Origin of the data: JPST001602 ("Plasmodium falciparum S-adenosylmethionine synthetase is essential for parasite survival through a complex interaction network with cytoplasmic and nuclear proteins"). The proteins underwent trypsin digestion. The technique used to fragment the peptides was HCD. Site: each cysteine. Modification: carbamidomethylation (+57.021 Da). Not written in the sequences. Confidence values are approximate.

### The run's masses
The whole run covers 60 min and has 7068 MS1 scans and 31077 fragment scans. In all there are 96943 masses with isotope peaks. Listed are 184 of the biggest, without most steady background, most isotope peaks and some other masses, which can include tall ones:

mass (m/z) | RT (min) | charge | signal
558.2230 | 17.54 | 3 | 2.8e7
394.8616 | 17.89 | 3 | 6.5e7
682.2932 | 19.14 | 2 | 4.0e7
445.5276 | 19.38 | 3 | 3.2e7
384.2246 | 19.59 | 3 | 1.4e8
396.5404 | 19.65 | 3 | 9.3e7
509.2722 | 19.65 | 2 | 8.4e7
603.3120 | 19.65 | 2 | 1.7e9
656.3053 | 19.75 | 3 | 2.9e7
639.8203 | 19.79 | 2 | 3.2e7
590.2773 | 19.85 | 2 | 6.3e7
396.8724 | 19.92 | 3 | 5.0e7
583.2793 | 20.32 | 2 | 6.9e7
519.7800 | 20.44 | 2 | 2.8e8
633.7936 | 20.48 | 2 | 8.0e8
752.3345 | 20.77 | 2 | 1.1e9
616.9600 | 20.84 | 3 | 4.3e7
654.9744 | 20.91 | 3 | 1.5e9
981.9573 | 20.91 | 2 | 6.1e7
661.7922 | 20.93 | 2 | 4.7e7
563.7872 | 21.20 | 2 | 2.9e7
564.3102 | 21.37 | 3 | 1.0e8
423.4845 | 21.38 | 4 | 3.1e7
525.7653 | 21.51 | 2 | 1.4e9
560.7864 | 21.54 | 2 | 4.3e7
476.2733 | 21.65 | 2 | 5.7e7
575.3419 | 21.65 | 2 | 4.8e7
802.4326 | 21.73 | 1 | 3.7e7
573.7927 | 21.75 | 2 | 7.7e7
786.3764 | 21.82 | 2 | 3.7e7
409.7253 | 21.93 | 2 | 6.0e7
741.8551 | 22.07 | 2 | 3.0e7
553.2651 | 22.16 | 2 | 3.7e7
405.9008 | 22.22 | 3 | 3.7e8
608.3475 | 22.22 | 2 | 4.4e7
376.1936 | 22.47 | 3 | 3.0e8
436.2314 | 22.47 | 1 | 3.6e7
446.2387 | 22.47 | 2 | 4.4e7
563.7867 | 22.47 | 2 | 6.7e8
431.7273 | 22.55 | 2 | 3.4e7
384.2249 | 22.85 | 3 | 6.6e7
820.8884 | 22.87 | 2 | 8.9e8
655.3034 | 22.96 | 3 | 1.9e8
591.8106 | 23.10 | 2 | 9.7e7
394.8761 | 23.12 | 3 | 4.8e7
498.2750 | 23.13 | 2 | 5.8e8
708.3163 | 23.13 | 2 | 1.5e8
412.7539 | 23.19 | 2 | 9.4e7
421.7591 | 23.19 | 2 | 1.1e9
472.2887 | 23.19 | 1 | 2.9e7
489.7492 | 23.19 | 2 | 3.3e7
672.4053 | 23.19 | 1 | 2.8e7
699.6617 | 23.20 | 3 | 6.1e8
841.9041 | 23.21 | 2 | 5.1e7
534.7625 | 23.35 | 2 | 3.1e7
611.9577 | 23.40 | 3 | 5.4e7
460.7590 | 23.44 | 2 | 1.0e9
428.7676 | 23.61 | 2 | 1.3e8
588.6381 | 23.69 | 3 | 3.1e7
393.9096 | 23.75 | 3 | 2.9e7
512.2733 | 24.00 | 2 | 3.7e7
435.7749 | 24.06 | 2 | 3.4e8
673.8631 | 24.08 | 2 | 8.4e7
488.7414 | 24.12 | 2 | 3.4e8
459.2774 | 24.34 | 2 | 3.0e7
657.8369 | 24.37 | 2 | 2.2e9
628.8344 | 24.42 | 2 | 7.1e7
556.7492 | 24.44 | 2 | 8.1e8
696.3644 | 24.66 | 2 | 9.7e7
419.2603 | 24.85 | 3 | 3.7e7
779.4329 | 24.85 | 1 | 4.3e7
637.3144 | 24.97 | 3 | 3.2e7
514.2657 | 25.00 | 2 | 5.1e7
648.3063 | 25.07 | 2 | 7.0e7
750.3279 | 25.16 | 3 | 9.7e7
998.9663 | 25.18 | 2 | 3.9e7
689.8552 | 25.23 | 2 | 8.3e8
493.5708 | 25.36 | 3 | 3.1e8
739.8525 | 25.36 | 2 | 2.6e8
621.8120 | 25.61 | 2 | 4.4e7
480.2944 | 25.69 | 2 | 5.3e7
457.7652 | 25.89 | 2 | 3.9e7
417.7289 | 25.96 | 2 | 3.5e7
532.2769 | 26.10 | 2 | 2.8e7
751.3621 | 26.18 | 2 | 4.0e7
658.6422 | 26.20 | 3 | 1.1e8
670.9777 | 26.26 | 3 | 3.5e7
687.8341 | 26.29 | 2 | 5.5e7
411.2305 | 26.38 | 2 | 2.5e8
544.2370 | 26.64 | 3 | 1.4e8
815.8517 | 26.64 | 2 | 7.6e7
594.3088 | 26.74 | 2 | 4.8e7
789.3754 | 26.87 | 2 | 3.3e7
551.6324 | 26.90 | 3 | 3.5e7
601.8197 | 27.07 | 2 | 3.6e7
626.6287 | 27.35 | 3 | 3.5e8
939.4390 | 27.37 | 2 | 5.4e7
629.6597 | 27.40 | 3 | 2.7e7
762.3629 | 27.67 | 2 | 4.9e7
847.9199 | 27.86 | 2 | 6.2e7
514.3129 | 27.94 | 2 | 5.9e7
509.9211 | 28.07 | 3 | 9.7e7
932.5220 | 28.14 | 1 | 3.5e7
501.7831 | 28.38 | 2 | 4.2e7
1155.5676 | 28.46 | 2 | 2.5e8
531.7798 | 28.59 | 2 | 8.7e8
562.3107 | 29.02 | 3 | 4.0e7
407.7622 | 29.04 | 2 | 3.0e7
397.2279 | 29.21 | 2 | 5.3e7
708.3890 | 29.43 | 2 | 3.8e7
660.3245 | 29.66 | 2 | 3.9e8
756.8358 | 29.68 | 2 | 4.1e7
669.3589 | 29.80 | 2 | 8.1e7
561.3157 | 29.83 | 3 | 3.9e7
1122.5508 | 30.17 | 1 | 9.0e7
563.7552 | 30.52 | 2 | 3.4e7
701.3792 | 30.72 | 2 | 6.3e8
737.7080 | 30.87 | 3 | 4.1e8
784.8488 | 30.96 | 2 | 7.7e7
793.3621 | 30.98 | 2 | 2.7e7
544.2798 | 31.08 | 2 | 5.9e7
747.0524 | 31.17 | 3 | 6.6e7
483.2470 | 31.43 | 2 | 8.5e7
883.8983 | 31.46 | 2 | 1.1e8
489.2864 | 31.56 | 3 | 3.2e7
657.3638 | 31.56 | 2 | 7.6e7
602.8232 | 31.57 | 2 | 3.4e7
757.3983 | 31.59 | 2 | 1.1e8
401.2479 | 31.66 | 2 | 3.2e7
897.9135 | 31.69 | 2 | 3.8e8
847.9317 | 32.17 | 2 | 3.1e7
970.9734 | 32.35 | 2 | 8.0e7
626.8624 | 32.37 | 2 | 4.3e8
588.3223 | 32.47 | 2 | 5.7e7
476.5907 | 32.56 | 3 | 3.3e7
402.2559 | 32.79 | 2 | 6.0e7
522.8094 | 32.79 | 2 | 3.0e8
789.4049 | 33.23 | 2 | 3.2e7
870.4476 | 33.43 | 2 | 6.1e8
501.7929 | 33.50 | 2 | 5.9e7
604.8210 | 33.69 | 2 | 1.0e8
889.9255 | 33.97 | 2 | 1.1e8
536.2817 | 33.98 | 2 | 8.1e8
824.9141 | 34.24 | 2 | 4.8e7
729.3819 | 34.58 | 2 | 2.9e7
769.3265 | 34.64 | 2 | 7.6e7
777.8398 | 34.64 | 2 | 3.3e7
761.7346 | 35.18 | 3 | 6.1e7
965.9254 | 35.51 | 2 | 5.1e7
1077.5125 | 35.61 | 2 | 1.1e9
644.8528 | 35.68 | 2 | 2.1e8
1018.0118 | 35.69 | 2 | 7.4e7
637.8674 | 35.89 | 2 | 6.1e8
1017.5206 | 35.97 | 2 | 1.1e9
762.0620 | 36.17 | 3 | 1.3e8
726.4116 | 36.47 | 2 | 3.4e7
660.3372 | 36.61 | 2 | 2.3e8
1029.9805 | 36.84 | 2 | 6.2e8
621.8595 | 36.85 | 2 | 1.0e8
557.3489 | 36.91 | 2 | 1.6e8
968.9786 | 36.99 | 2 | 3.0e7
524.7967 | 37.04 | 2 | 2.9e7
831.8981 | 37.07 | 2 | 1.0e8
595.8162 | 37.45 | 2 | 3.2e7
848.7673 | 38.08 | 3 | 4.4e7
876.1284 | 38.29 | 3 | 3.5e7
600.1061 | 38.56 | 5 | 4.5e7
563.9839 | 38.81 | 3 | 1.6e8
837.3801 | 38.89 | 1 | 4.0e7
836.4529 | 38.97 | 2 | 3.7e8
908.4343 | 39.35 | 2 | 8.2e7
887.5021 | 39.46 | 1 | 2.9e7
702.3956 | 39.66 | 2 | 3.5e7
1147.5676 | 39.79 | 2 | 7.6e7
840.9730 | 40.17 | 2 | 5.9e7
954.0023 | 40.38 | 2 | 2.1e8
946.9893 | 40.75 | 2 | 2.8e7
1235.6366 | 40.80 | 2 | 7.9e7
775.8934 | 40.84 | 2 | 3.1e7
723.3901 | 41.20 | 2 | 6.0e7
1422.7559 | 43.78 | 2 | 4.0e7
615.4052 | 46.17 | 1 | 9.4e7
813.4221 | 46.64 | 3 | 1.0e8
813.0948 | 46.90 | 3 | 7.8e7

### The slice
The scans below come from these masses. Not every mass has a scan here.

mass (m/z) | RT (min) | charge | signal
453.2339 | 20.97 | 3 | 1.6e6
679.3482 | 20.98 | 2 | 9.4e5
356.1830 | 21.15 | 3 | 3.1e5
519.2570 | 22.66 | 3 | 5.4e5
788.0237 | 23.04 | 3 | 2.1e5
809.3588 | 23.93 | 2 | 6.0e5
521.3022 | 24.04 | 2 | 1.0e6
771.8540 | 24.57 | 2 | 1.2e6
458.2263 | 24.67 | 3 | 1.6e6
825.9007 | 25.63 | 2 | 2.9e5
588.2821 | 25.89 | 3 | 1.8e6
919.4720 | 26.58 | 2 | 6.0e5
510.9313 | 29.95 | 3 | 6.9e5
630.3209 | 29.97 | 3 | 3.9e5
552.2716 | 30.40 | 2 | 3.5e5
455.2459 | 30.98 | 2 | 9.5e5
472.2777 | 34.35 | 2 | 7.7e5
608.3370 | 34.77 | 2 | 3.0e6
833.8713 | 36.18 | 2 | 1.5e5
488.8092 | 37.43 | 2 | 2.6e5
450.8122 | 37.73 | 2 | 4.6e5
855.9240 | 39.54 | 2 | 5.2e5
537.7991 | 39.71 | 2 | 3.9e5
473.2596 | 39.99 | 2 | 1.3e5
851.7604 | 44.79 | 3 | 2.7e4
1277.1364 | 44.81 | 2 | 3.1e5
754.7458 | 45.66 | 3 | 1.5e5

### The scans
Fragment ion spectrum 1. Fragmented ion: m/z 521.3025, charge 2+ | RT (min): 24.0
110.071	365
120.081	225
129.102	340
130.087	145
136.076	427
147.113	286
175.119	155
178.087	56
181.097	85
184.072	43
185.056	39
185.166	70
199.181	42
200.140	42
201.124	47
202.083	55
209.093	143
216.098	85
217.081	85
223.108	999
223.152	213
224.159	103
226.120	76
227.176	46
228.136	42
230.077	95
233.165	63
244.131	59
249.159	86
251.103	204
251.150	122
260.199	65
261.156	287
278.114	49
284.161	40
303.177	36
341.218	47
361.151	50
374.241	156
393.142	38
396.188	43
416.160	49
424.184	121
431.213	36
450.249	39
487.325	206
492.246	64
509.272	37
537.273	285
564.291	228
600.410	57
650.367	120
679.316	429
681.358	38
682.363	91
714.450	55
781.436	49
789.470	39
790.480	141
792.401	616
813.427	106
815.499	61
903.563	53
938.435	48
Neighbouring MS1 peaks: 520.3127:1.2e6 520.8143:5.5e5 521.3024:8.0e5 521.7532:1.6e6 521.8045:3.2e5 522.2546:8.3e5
Fragment assignments:
y1 +K 147.113
y2 +N 261.156
y3 +I 374.241
y4 +L 487.325
y5 +I 600.410
y6 +N 714.450
y7 +T 815.499
y1-H2O 129.102
y1-NH3 130.087
y2-NH3 244.131
b2-H2O 209.093
b4-H2O 424.184
b5-H2O 537.273
int NIL 341.218
Peptide call: EPTNILINK (high, 99%)

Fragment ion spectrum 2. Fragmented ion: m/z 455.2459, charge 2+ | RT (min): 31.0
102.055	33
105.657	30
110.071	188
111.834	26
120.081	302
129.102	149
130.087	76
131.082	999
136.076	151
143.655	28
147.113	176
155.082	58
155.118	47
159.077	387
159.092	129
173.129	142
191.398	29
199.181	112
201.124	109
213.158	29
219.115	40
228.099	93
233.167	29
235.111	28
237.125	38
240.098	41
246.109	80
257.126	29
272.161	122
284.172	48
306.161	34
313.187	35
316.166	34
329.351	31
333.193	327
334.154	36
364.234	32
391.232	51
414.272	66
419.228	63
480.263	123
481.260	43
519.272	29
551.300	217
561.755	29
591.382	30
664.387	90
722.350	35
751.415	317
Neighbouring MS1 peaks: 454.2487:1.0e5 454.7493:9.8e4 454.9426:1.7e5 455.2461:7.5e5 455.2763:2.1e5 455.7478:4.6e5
Fragment assignments:
y1 +K 147.113
y2 +W 333.193
y3 +F 480.263
y4 +A 551.300
y5 +L 664.387
y6 +S 751.415
b2 +SA 159.077
b3 +S 246.109
y1-H2O 129.102
y1-NH3 130.087
y2-NH3 316.166
b3-H2O 228.099
a2 131.082
int SL-CO 173.129
int SL 201.124
int AF 219.115
int ASL 272.161
int FW-CO 306.161
int FW 334.154
int SLAF 419.228
imm(F) 120.081
imm(W) 159.092
Peptide call: SASLAFWK (high, 99%)

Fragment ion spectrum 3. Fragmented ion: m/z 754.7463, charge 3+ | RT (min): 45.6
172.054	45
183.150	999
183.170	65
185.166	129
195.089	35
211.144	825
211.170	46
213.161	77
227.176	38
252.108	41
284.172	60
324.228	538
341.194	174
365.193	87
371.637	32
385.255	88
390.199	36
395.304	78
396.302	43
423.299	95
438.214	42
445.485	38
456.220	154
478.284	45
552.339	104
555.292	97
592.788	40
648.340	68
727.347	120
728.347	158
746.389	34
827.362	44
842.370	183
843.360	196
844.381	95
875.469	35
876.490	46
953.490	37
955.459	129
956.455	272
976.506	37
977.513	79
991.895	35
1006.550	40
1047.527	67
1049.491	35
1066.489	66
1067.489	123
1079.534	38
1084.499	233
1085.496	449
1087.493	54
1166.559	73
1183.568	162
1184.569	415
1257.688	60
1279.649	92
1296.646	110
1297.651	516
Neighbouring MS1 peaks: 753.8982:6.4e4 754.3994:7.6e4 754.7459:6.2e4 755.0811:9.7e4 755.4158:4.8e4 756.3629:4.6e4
Fragment assignments:
y3 +PLR 385.255
y7 875.469
y8 +T 976.506
y9 +A 1047.527
y11 +PL 1257.688
b2 +NH 252.108
b3 +I 365.193
b4 +I 478.284
b8 876.490
b6-H2O 648.340
b7-NH3 746.389
Peptide call: NHIISTPLEPLATFLDDPLR (fairly high, 90%)

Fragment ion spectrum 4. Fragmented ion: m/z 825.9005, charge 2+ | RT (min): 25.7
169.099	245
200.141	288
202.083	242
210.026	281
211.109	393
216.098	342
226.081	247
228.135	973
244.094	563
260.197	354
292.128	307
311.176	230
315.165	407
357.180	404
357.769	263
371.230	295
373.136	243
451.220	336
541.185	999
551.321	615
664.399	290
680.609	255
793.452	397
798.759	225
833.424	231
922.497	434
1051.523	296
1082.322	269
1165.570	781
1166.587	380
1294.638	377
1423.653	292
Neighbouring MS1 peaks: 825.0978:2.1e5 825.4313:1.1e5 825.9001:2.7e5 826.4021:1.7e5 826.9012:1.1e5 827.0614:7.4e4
Fragment assignments:
y2 +LK 260.197
y4 +YQ 551.321
y5 +I 664.399
y6 +E 793.452
y7 +E 922.497
y8 +E 1051.523
y9 +N 1165.570
y10 +E 1294.638
y11 +E 1423.653
b2 +IN 228.135
b3 +E 357.180
y3-NH3 371.230
b2-NH3 211.109
a2 200.141
int NE-CO 216.098
int NE 244.094
int YQ 292.128
int NEE 373.136
Peptide call: INEENEEEIYQLK (high, 99%)

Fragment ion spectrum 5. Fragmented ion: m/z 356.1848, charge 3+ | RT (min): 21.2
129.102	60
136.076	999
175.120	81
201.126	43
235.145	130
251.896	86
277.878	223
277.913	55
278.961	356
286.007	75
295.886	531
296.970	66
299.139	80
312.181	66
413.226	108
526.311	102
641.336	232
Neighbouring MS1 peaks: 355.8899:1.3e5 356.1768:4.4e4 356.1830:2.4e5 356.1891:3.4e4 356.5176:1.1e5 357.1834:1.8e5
Fragment assignments:
y1 +R 175.120
y2 +H 312.181
y3 +T 413.226
y4 +I 526.311
y5 +D 641.336
a2 299.139
imm(Y) 136.076
Peptide call: YYVDITHR (high, 99%)

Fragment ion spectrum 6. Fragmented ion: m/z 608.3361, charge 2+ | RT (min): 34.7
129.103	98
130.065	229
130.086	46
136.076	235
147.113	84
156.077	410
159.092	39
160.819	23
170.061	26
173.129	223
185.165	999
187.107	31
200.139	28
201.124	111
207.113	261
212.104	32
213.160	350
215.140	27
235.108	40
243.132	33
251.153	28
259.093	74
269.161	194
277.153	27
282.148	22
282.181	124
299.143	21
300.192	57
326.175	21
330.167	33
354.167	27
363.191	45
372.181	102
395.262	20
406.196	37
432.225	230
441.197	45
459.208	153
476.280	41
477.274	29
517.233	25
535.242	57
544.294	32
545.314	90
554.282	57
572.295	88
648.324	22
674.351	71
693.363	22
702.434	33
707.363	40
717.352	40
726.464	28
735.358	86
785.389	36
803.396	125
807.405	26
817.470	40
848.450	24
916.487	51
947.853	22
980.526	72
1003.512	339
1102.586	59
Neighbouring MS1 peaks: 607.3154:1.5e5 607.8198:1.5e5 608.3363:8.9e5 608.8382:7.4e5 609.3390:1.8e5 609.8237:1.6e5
Fragment assignments:
y1 +H 156.077
y2 +L 269.161
y3 +Y 432.225
y4 +I 545.314
y5 +E 674.351
y6 +E 803.396
y7 +I 916.487
y8 +S 1003.512
y9 +V 1102.586
b2 +IV 213.160
b3 +S 300.192
y2-H2O 251.153
y6-H2O 785.389
b3-H2O 282.181
b4-H2O 395.262
a2 185.165
int SI-CO 173.129
int VS 187.107
int SI 201.124
int EE 259.093
int IY 277.153
int SIE 330.167
int EIY 406.196
int SIEE 459.208
int EEIY 535.242
imm(Y) 136.076
Peptide call: IVSIEEIYLH (high, 99%)

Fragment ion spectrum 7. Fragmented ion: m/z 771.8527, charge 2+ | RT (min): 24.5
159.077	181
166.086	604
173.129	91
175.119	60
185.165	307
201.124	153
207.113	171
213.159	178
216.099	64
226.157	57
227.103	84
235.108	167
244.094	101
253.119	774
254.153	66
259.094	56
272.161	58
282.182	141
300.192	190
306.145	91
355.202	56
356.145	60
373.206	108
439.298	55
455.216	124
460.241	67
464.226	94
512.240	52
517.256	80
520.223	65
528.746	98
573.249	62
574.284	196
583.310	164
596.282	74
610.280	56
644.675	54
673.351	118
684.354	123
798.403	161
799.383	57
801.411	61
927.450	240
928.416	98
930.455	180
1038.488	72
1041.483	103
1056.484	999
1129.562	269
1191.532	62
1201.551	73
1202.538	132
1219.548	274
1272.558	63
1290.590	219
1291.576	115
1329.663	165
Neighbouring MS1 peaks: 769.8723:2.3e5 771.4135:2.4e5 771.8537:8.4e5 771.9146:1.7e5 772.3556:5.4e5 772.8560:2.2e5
Fragment assignments:
y1 +F 166.086
y2 +S 253.119
b2 +KP 226.157
b3 +E 355.202
b5 +EV 583.310
b6 +T 684.354
b7 +N 798.403
b8 +E 927.450
b8 2+ 464.226
b9 +E 1056.484
b9 2+ 528.746
b10 +Y 1219.548
b10 2+ 610.280
b11 +A 1290.590
y2-H2O 235.108
y3-H2O 306.145
b8-H2O 2+ 455.216
b9-H2O 1038.488
b10-H2O 1201.551
b10-NH3 1202.538
b11-H2O 1272.558
int AS 159.077
int VT-CO 173.129
int VT 201.124
int TN 216.099
int PE 227.103
int NE 244.094
int EE 259.094
int PEE 356.145
Peptide call: KPEEVTNEEYASF (high, 99%)

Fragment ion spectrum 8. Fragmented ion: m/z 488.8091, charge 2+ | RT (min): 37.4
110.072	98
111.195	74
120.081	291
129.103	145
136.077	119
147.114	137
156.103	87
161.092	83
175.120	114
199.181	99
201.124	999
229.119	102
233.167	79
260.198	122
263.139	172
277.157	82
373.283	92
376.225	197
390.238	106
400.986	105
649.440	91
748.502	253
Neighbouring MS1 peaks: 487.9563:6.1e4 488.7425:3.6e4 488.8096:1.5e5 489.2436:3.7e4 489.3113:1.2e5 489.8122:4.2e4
Fragment assignments:
y1 +K 147.114
y2 +L 260.198
y3 +I 373.283
y6 +VYI 748.502
b2 +DI 229.119
y1-H2O 129.103
a2 201.124
int VY 263.139
int YI 277.157
int IVY 376.225
int YII 390.238
imm(Y) 136.077
Peptide call: DIVYIILK (high, 99%)

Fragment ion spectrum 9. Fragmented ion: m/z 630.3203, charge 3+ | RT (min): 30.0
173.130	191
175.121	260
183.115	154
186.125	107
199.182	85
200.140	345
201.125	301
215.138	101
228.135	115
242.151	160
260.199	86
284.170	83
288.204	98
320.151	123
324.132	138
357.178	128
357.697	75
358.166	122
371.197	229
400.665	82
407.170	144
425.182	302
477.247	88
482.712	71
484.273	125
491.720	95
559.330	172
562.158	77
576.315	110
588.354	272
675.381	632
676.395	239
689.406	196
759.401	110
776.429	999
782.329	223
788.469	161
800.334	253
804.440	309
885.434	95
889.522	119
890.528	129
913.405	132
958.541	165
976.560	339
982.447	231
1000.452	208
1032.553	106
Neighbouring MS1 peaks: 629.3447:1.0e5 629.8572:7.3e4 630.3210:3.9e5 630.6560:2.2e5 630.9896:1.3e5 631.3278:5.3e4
Fragment assignments:
y1 +R 175.121
y2 +L 288.204
y5 +SNV 588.354
y6 +S 675.381
y7 +T 776.429
y8 +L 889.522
y9 +S 976.560
b3 +EGH 324.132
b4 +T 425.182
b7 +PYD 800.334
b7 2+ 400.665
b8 +I 913.405
b9 +S 1000.452
y7-NH3 759.401
y9-H2O 958.541
b4-H2O 407.170
b7-H2O 782.329
b9-H2O 982.447
b9-H2O 2+ 491.720
int IS-CO 173.130
int IS-H2O 183.115
int IS 201.125
y8 M+1 890.528
Peptide call: EGHTPYDISLTSSNVLR (high, 99%)

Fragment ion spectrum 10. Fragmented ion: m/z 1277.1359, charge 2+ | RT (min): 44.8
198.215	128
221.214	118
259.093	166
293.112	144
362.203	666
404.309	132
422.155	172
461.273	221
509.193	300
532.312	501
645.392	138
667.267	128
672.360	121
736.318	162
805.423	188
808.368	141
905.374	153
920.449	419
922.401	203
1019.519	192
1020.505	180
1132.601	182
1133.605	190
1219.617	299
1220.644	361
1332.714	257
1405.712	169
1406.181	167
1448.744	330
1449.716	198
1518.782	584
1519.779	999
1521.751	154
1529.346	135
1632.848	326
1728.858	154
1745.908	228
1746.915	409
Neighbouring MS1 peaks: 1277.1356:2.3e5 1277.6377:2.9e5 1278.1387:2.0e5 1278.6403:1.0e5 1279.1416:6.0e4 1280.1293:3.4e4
Fragment assignments:
y3 +SQK 362.203
y4 +V 461.273
y5 +A 532.312
y6 +I 645.392
y7 +C 805.423
y8 +D 920.449
y9 +V 1019.519
y10 +L 1132.601
y12 +LS 1332.714
y14 +AD 1518.782
y16 +NI 1745.908
b7 922.401
b7-NH3 905.374
int EE 259.093
int YE 293.112
int YEE 422.155
y10 M+1 1133.605
y14 M+1 1519.779
y16 M+1 1746.915
Peptide call: WSYEEINIADLSLVDCIAVSQK (high, 99%)

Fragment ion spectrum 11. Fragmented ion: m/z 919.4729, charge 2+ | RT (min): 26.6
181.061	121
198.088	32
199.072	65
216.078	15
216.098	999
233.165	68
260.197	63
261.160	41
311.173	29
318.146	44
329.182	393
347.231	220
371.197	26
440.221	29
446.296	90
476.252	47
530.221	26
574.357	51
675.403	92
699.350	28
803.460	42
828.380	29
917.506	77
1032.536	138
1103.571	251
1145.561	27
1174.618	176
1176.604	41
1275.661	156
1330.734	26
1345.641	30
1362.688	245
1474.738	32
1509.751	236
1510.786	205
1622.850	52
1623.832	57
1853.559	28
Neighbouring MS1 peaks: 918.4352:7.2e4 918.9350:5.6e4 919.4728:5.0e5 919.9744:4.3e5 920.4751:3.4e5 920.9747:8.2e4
Fragment assignments:
y2 +IK 260.197
y3 +S 347.231
y4 +V 446.296
y5 +Q 574.357
y6 +T 675.403
y7 +Q 803.460
y8 +N 917.506
y9 +D 1032.536
y10 +A 1103.571
y11 +A 1174.618
y12 +T 1275.661
y13 +S 1362.688
y14 +F 1509.751
y15 +I 1622.850
b2 +SQ 216.098
b3 +I 329.182
b4 +F 476.252
b2-H2O 198.088
b2-NH3 199.072
b3-H2O 311.173
int IF-CO 233.165
int IF 261.160
Peptide call: SQIFSTAADNQTQVSIK (high, 99%)

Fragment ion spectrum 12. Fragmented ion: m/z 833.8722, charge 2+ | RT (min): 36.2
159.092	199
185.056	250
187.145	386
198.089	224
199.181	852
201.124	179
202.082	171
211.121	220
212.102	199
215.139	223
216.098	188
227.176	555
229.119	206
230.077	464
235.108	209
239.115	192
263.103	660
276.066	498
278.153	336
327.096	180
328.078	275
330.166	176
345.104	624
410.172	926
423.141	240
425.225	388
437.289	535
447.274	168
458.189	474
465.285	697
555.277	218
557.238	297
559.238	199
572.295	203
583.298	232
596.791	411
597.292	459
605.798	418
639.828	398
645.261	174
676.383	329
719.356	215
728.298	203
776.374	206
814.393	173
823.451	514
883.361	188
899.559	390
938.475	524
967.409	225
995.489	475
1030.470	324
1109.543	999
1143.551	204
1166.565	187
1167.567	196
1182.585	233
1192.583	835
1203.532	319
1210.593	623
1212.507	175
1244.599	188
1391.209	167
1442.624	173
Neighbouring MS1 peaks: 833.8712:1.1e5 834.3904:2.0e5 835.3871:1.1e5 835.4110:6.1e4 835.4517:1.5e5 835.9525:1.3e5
Fragment assignments:
y6 814.393
y8 +SE 1030.470
y9 +I 1143.551
y10 +T 1244.599
b2 +CD 276.066
Peptide call: CDFTISEYDEFLK (fairly high, 85%); else other (very low, 15%)

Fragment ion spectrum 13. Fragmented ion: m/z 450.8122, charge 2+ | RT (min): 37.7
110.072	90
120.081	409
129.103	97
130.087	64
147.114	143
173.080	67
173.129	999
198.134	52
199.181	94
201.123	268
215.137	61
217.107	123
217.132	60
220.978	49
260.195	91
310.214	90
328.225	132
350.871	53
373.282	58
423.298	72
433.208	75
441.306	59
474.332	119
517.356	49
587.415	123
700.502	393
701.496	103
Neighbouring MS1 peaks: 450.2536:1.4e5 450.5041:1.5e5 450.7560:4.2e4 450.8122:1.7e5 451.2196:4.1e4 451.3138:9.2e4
Fragment assignments:
y1 +K 147.114
y2 +L 260.195
y3 +L 373.282
y4 +T 474.332
y5 +I 587.415
y6 +L 700.502
b2 +SI 201.123
y1-H2O 129.103
y1-NH3 130.087
a2 173.129
int LIT-H2O 310.214
int LIT 328.225
int ILIT 441.306
Peptide call: SILITLLK (high, 99%)

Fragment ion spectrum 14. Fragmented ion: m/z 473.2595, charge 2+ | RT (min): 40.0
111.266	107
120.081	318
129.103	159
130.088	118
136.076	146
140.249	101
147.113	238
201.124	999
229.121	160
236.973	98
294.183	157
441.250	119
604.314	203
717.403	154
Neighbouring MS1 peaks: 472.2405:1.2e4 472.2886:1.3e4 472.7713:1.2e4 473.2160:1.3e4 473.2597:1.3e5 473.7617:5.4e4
Fragment assignments:
y1 +K 147.113
y2 +F 294.183
y3 +F 441.250
y4 +Y 604.314
y5 +L 717.403
b2 +DL 229.121
y1-H2O 129.103
y1-NH3 130.088
a2 201.124
imm(F) 120.081
imm(Y) 136.076
Peptide call: DLLYFFK (medium, 75%); else DILYFFK (very low, 25%)
The I/L forms fit the peaks equally well.

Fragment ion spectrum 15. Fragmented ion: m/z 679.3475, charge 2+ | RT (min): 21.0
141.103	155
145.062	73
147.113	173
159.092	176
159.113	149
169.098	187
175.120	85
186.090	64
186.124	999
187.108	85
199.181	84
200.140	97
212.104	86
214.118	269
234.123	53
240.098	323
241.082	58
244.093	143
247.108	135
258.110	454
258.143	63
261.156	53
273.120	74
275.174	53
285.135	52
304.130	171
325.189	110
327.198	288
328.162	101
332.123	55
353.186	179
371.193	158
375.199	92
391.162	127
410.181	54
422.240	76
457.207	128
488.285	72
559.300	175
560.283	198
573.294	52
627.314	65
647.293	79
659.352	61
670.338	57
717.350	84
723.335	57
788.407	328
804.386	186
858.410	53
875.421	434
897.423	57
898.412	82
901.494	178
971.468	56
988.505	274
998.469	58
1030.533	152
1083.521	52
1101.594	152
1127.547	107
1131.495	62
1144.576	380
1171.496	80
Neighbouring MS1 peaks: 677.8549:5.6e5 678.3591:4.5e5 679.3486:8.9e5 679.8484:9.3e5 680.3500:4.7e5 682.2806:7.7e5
Fragment assignments:
y1 +K 147.113
y2 +Q 275.174
y3 +F 422.240
y4 +H 559.300
y6 +TQ 788.407
y7 +I 901.494
y8 +E 1030.533
y9 +N 1144.576
b2 +NV 214.118
b3 +N 328.162
b4 +E 457.207
b9 1083.521
y2-NH3 258.143
y9-NH3 1127.547
a2 186.124
prec-H2O 2+ 670.338
Peptide call: NVNEITQHFQK (high, 99%)

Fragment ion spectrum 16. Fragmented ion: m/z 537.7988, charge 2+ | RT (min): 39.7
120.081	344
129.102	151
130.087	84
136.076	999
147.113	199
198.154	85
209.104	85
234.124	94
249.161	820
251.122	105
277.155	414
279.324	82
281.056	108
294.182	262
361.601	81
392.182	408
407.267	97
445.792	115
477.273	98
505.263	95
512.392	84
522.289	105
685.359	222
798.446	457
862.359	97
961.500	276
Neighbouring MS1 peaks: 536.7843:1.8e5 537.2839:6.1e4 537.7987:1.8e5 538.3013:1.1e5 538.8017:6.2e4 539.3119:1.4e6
Fragment assignments:
y1 +K 147.113
y2 +F 294.182
y3 +L 407.267
y4 +D 522.289
y5 +Y 685.359
y6 +L 798.446
y7 +Y 961.500
b2 +IY 277.155
y1-H2O 129.102
y1-NH3 130.087
y4-NH3 505.263
a2 249.161
int LYD 392.182
imm(F) 120.081
imm(Y) 136.076
Peptide call: IYLYDLFK (high, 99%)

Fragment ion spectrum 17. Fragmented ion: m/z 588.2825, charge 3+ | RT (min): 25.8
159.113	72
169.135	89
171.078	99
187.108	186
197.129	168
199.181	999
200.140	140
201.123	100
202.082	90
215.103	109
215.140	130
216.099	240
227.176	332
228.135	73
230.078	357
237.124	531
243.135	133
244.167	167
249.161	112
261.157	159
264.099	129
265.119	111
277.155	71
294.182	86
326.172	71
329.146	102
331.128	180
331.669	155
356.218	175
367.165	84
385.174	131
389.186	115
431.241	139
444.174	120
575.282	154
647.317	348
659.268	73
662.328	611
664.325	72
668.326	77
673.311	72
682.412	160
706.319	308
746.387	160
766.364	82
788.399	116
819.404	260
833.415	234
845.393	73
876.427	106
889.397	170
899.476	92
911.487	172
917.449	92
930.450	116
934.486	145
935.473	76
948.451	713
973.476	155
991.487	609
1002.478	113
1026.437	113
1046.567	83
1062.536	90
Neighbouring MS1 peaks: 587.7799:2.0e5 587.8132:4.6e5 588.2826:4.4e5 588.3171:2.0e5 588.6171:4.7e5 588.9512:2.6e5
Fragment assignments:
y2 +FK 294.182
y3 +H 431.241
y5 +SE 647.317
y6 +V 746.387
y7 +S 833.415
y9 +GT 991.487
b2 +TN 216.099
b3 +D 331.128
b6 +VDN 659.268
y2-NH3 277.155
y8-NH3 917.449
y9-H2O 973.476
int NDV 329.146
int NDVD 444.174
Peptide call: TNDVDNIGTSVSEHFK (high, 99%)
Probable second peptide in the scan: IIEIMNEANK (2+, m/z 587.81): b2 227.176, y2 261.157, b3 356.218, y5 575.282, y6 706.319, y7 819.404, y8 948.451

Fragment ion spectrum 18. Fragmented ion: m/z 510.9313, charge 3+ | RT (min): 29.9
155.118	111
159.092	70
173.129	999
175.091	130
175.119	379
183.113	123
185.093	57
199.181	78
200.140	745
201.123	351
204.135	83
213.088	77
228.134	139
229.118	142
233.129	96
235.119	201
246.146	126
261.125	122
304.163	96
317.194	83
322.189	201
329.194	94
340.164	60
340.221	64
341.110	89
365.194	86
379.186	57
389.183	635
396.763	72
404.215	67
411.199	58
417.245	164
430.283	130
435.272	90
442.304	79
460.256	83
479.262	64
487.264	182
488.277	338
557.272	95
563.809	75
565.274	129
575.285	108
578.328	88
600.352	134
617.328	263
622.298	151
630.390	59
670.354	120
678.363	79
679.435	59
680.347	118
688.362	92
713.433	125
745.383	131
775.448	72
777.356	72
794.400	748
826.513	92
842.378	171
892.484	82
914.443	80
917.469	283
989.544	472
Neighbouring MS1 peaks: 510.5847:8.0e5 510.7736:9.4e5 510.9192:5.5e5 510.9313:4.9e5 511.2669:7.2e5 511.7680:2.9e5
Fragment assignments: no ion series assigned
Peptide call: unidentified

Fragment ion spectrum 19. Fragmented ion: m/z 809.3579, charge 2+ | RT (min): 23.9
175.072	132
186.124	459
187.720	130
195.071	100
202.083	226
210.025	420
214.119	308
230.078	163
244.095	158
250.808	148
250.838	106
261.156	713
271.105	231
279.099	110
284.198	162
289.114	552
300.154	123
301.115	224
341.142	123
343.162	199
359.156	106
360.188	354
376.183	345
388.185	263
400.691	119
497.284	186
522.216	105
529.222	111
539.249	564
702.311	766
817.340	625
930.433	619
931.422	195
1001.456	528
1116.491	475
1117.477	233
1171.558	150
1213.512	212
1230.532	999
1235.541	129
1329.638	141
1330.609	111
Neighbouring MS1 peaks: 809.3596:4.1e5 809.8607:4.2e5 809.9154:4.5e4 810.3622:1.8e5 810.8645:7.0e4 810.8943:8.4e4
Fragment assignments:
y2 +NK 261.156
y3 +D 376.183
y4 +Y 539.249
y5 +Y 702.311
y6 +D 817.340
y7 +L 930.433
y8 +A 1001.456
y9 +D 1116.491
y10 +N 1230.532
b2 +SS 175.072
b3 +N 289.114
b4 +V 388.185
y3-NH3 359.156
y4-NH3 522.216
y10-NH3 1213.512
b3-H2O 271.105
a4 360.188
int NV-CO 186.124
int SN 202.083
int NV 214.119
int ND 230.078
int DY 279.099
int NDA 301.115
Peptide call: SSNVNDALDYYDNK (high, 99%)

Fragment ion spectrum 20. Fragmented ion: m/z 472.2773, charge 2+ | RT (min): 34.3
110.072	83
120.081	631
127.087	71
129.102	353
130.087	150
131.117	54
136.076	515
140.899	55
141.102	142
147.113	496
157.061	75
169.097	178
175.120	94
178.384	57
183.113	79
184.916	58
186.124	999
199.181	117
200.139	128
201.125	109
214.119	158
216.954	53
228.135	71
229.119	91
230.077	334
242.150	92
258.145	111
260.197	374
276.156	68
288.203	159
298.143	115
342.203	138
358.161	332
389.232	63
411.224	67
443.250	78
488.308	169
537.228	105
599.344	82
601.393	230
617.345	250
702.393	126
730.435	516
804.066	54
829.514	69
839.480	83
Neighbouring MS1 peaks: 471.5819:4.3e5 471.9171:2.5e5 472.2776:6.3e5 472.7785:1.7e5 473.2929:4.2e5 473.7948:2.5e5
Fragment assignments:
y1 +K 147.113
y2 +I 260.197
y4 +DL 488.308
y5 +E 617.345
y6 +L 730.435
b2 +NV 214.119
y1-H2O 129.102
y1-NH3 130.087
y5-H2O 599.344
a2 186.124
int VLE 342.203
int LED 358.161
Peptide call: NVLEDLIK (fairly high, 90%); else VNIEDILK (very low, 10%)
The fragments do not clearly separate these candidates.

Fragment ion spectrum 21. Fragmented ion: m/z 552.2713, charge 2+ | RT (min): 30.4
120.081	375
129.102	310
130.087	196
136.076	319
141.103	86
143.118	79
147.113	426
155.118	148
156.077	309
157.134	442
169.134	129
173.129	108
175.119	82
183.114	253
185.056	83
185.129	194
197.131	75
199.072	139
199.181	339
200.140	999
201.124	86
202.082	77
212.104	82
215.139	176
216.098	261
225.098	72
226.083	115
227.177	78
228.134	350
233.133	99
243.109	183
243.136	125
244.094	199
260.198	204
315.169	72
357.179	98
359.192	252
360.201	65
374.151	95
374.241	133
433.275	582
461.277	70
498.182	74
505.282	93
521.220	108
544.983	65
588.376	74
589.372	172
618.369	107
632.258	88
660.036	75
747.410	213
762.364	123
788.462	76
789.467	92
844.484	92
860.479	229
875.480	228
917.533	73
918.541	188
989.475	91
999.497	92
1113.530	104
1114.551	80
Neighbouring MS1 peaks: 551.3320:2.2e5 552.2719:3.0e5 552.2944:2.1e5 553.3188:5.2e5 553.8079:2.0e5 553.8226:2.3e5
Fragment assignments: no ion series assigned
Peptide call: unknown
Seems to contain ions of: NELELMNIK (2+, m/z 552.29): y1 147.113, b2 244.094, y2 260.198, b3 357.179, y3 374.241, y4 505.282, y5 618.369, y6 747.410

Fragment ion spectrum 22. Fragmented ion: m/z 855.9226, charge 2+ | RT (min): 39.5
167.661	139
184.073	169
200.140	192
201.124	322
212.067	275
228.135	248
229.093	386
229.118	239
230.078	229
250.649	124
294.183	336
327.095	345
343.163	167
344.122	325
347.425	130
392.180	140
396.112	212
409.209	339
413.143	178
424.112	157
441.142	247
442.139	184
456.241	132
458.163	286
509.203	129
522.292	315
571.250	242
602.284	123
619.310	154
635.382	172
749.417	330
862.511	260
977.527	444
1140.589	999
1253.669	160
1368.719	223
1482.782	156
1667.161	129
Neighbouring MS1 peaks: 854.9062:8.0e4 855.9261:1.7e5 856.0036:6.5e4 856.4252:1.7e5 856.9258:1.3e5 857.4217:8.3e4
Fragment assignments:
y2 +FK 294.183
y3 +D 409.209
y4 +L 522.292
y5 +L 635.382
y6 +N 749.417
y7 +I 862.511
y8 +D 977.527
y9 +Y 1140.589
y10 +I 1253.669
b2 +NN 229.093
b3 +D 344.122
b4 +N 458.163
b5 +I 571.250
y3-NH3 392.180
b2-NH3 212.067
b3-NH3 327.095
b4-NH3 441.142
int NI-CO 200.140
int DI-CO 201.124
int NI 228.135
int DI 229.118
int ND 230.078
int DNI 343.163
Peptide call: NNDNIYDINLLDFK (high, 99%)

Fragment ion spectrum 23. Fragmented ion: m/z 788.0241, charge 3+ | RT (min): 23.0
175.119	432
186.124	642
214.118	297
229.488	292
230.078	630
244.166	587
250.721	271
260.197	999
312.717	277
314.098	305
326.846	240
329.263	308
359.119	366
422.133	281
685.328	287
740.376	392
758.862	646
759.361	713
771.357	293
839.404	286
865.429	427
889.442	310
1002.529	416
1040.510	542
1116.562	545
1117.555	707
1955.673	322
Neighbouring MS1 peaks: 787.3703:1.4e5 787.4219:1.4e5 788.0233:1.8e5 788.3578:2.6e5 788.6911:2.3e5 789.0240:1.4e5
Fragment assignments:
y2 +IK 260.197
y6 740.376
y9 +SNV 1040.510
y12 2+ +NNT 685.328
y13 2+ +F 758.862
y15 2+ +NV 865.429
y13 2+ M+1 759.361
Peptide call: ASNDNMNVFNNTSNVNHNDIK (fairly high, 90%)

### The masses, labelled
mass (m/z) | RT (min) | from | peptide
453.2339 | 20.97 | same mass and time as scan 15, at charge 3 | NVNEITQHFQK
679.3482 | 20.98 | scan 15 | NVNEITQHFQK
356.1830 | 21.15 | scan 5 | YYVDITHR
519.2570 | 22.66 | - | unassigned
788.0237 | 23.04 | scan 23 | ASNDNMNVFNNTSNVNHNDIK
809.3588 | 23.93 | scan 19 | SSNVNDALDYYDNK
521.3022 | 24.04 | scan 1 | EPTNILINK
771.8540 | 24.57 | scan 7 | KPEEVTNEEYASF
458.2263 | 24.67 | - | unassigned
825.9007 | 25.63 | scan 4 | INEENEEEIYQLK
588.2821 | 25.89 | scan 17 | TNDVDNIGTSVSEHFK
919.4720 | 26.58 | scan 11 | SQIFSTAADNQTQVSIK
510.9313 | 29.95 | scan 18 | unassigned
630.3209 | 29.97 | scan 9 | EGHTPYDISLTSSNVLR
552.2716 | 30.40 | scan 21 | unassigned
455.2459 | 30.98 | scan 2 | SASLAFWK
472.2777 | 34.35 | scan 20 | NVLEDLIK
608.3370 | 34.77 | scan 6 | IVSIEEIYLH
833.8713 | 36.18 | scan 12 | CDFTISEYDEFLK
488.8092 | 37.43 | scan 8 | DIVYIILK
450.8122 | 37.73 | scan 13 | SILITLLK
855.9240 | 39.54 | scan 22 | NNDNIYDINLLDFK
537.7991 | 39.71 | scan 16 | IYLYDLFK
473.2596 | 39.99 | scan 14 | DLLYFFK (I or L uncertain)
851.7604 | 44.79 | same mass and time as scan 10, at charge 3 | WSYEEINIADLSLVDCIAVSQK
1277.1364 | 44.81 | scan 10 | WSYEEINIADLSLVDCIAVSQK
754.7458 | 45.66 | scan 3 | NHIISTPLEPLATFLDDPLR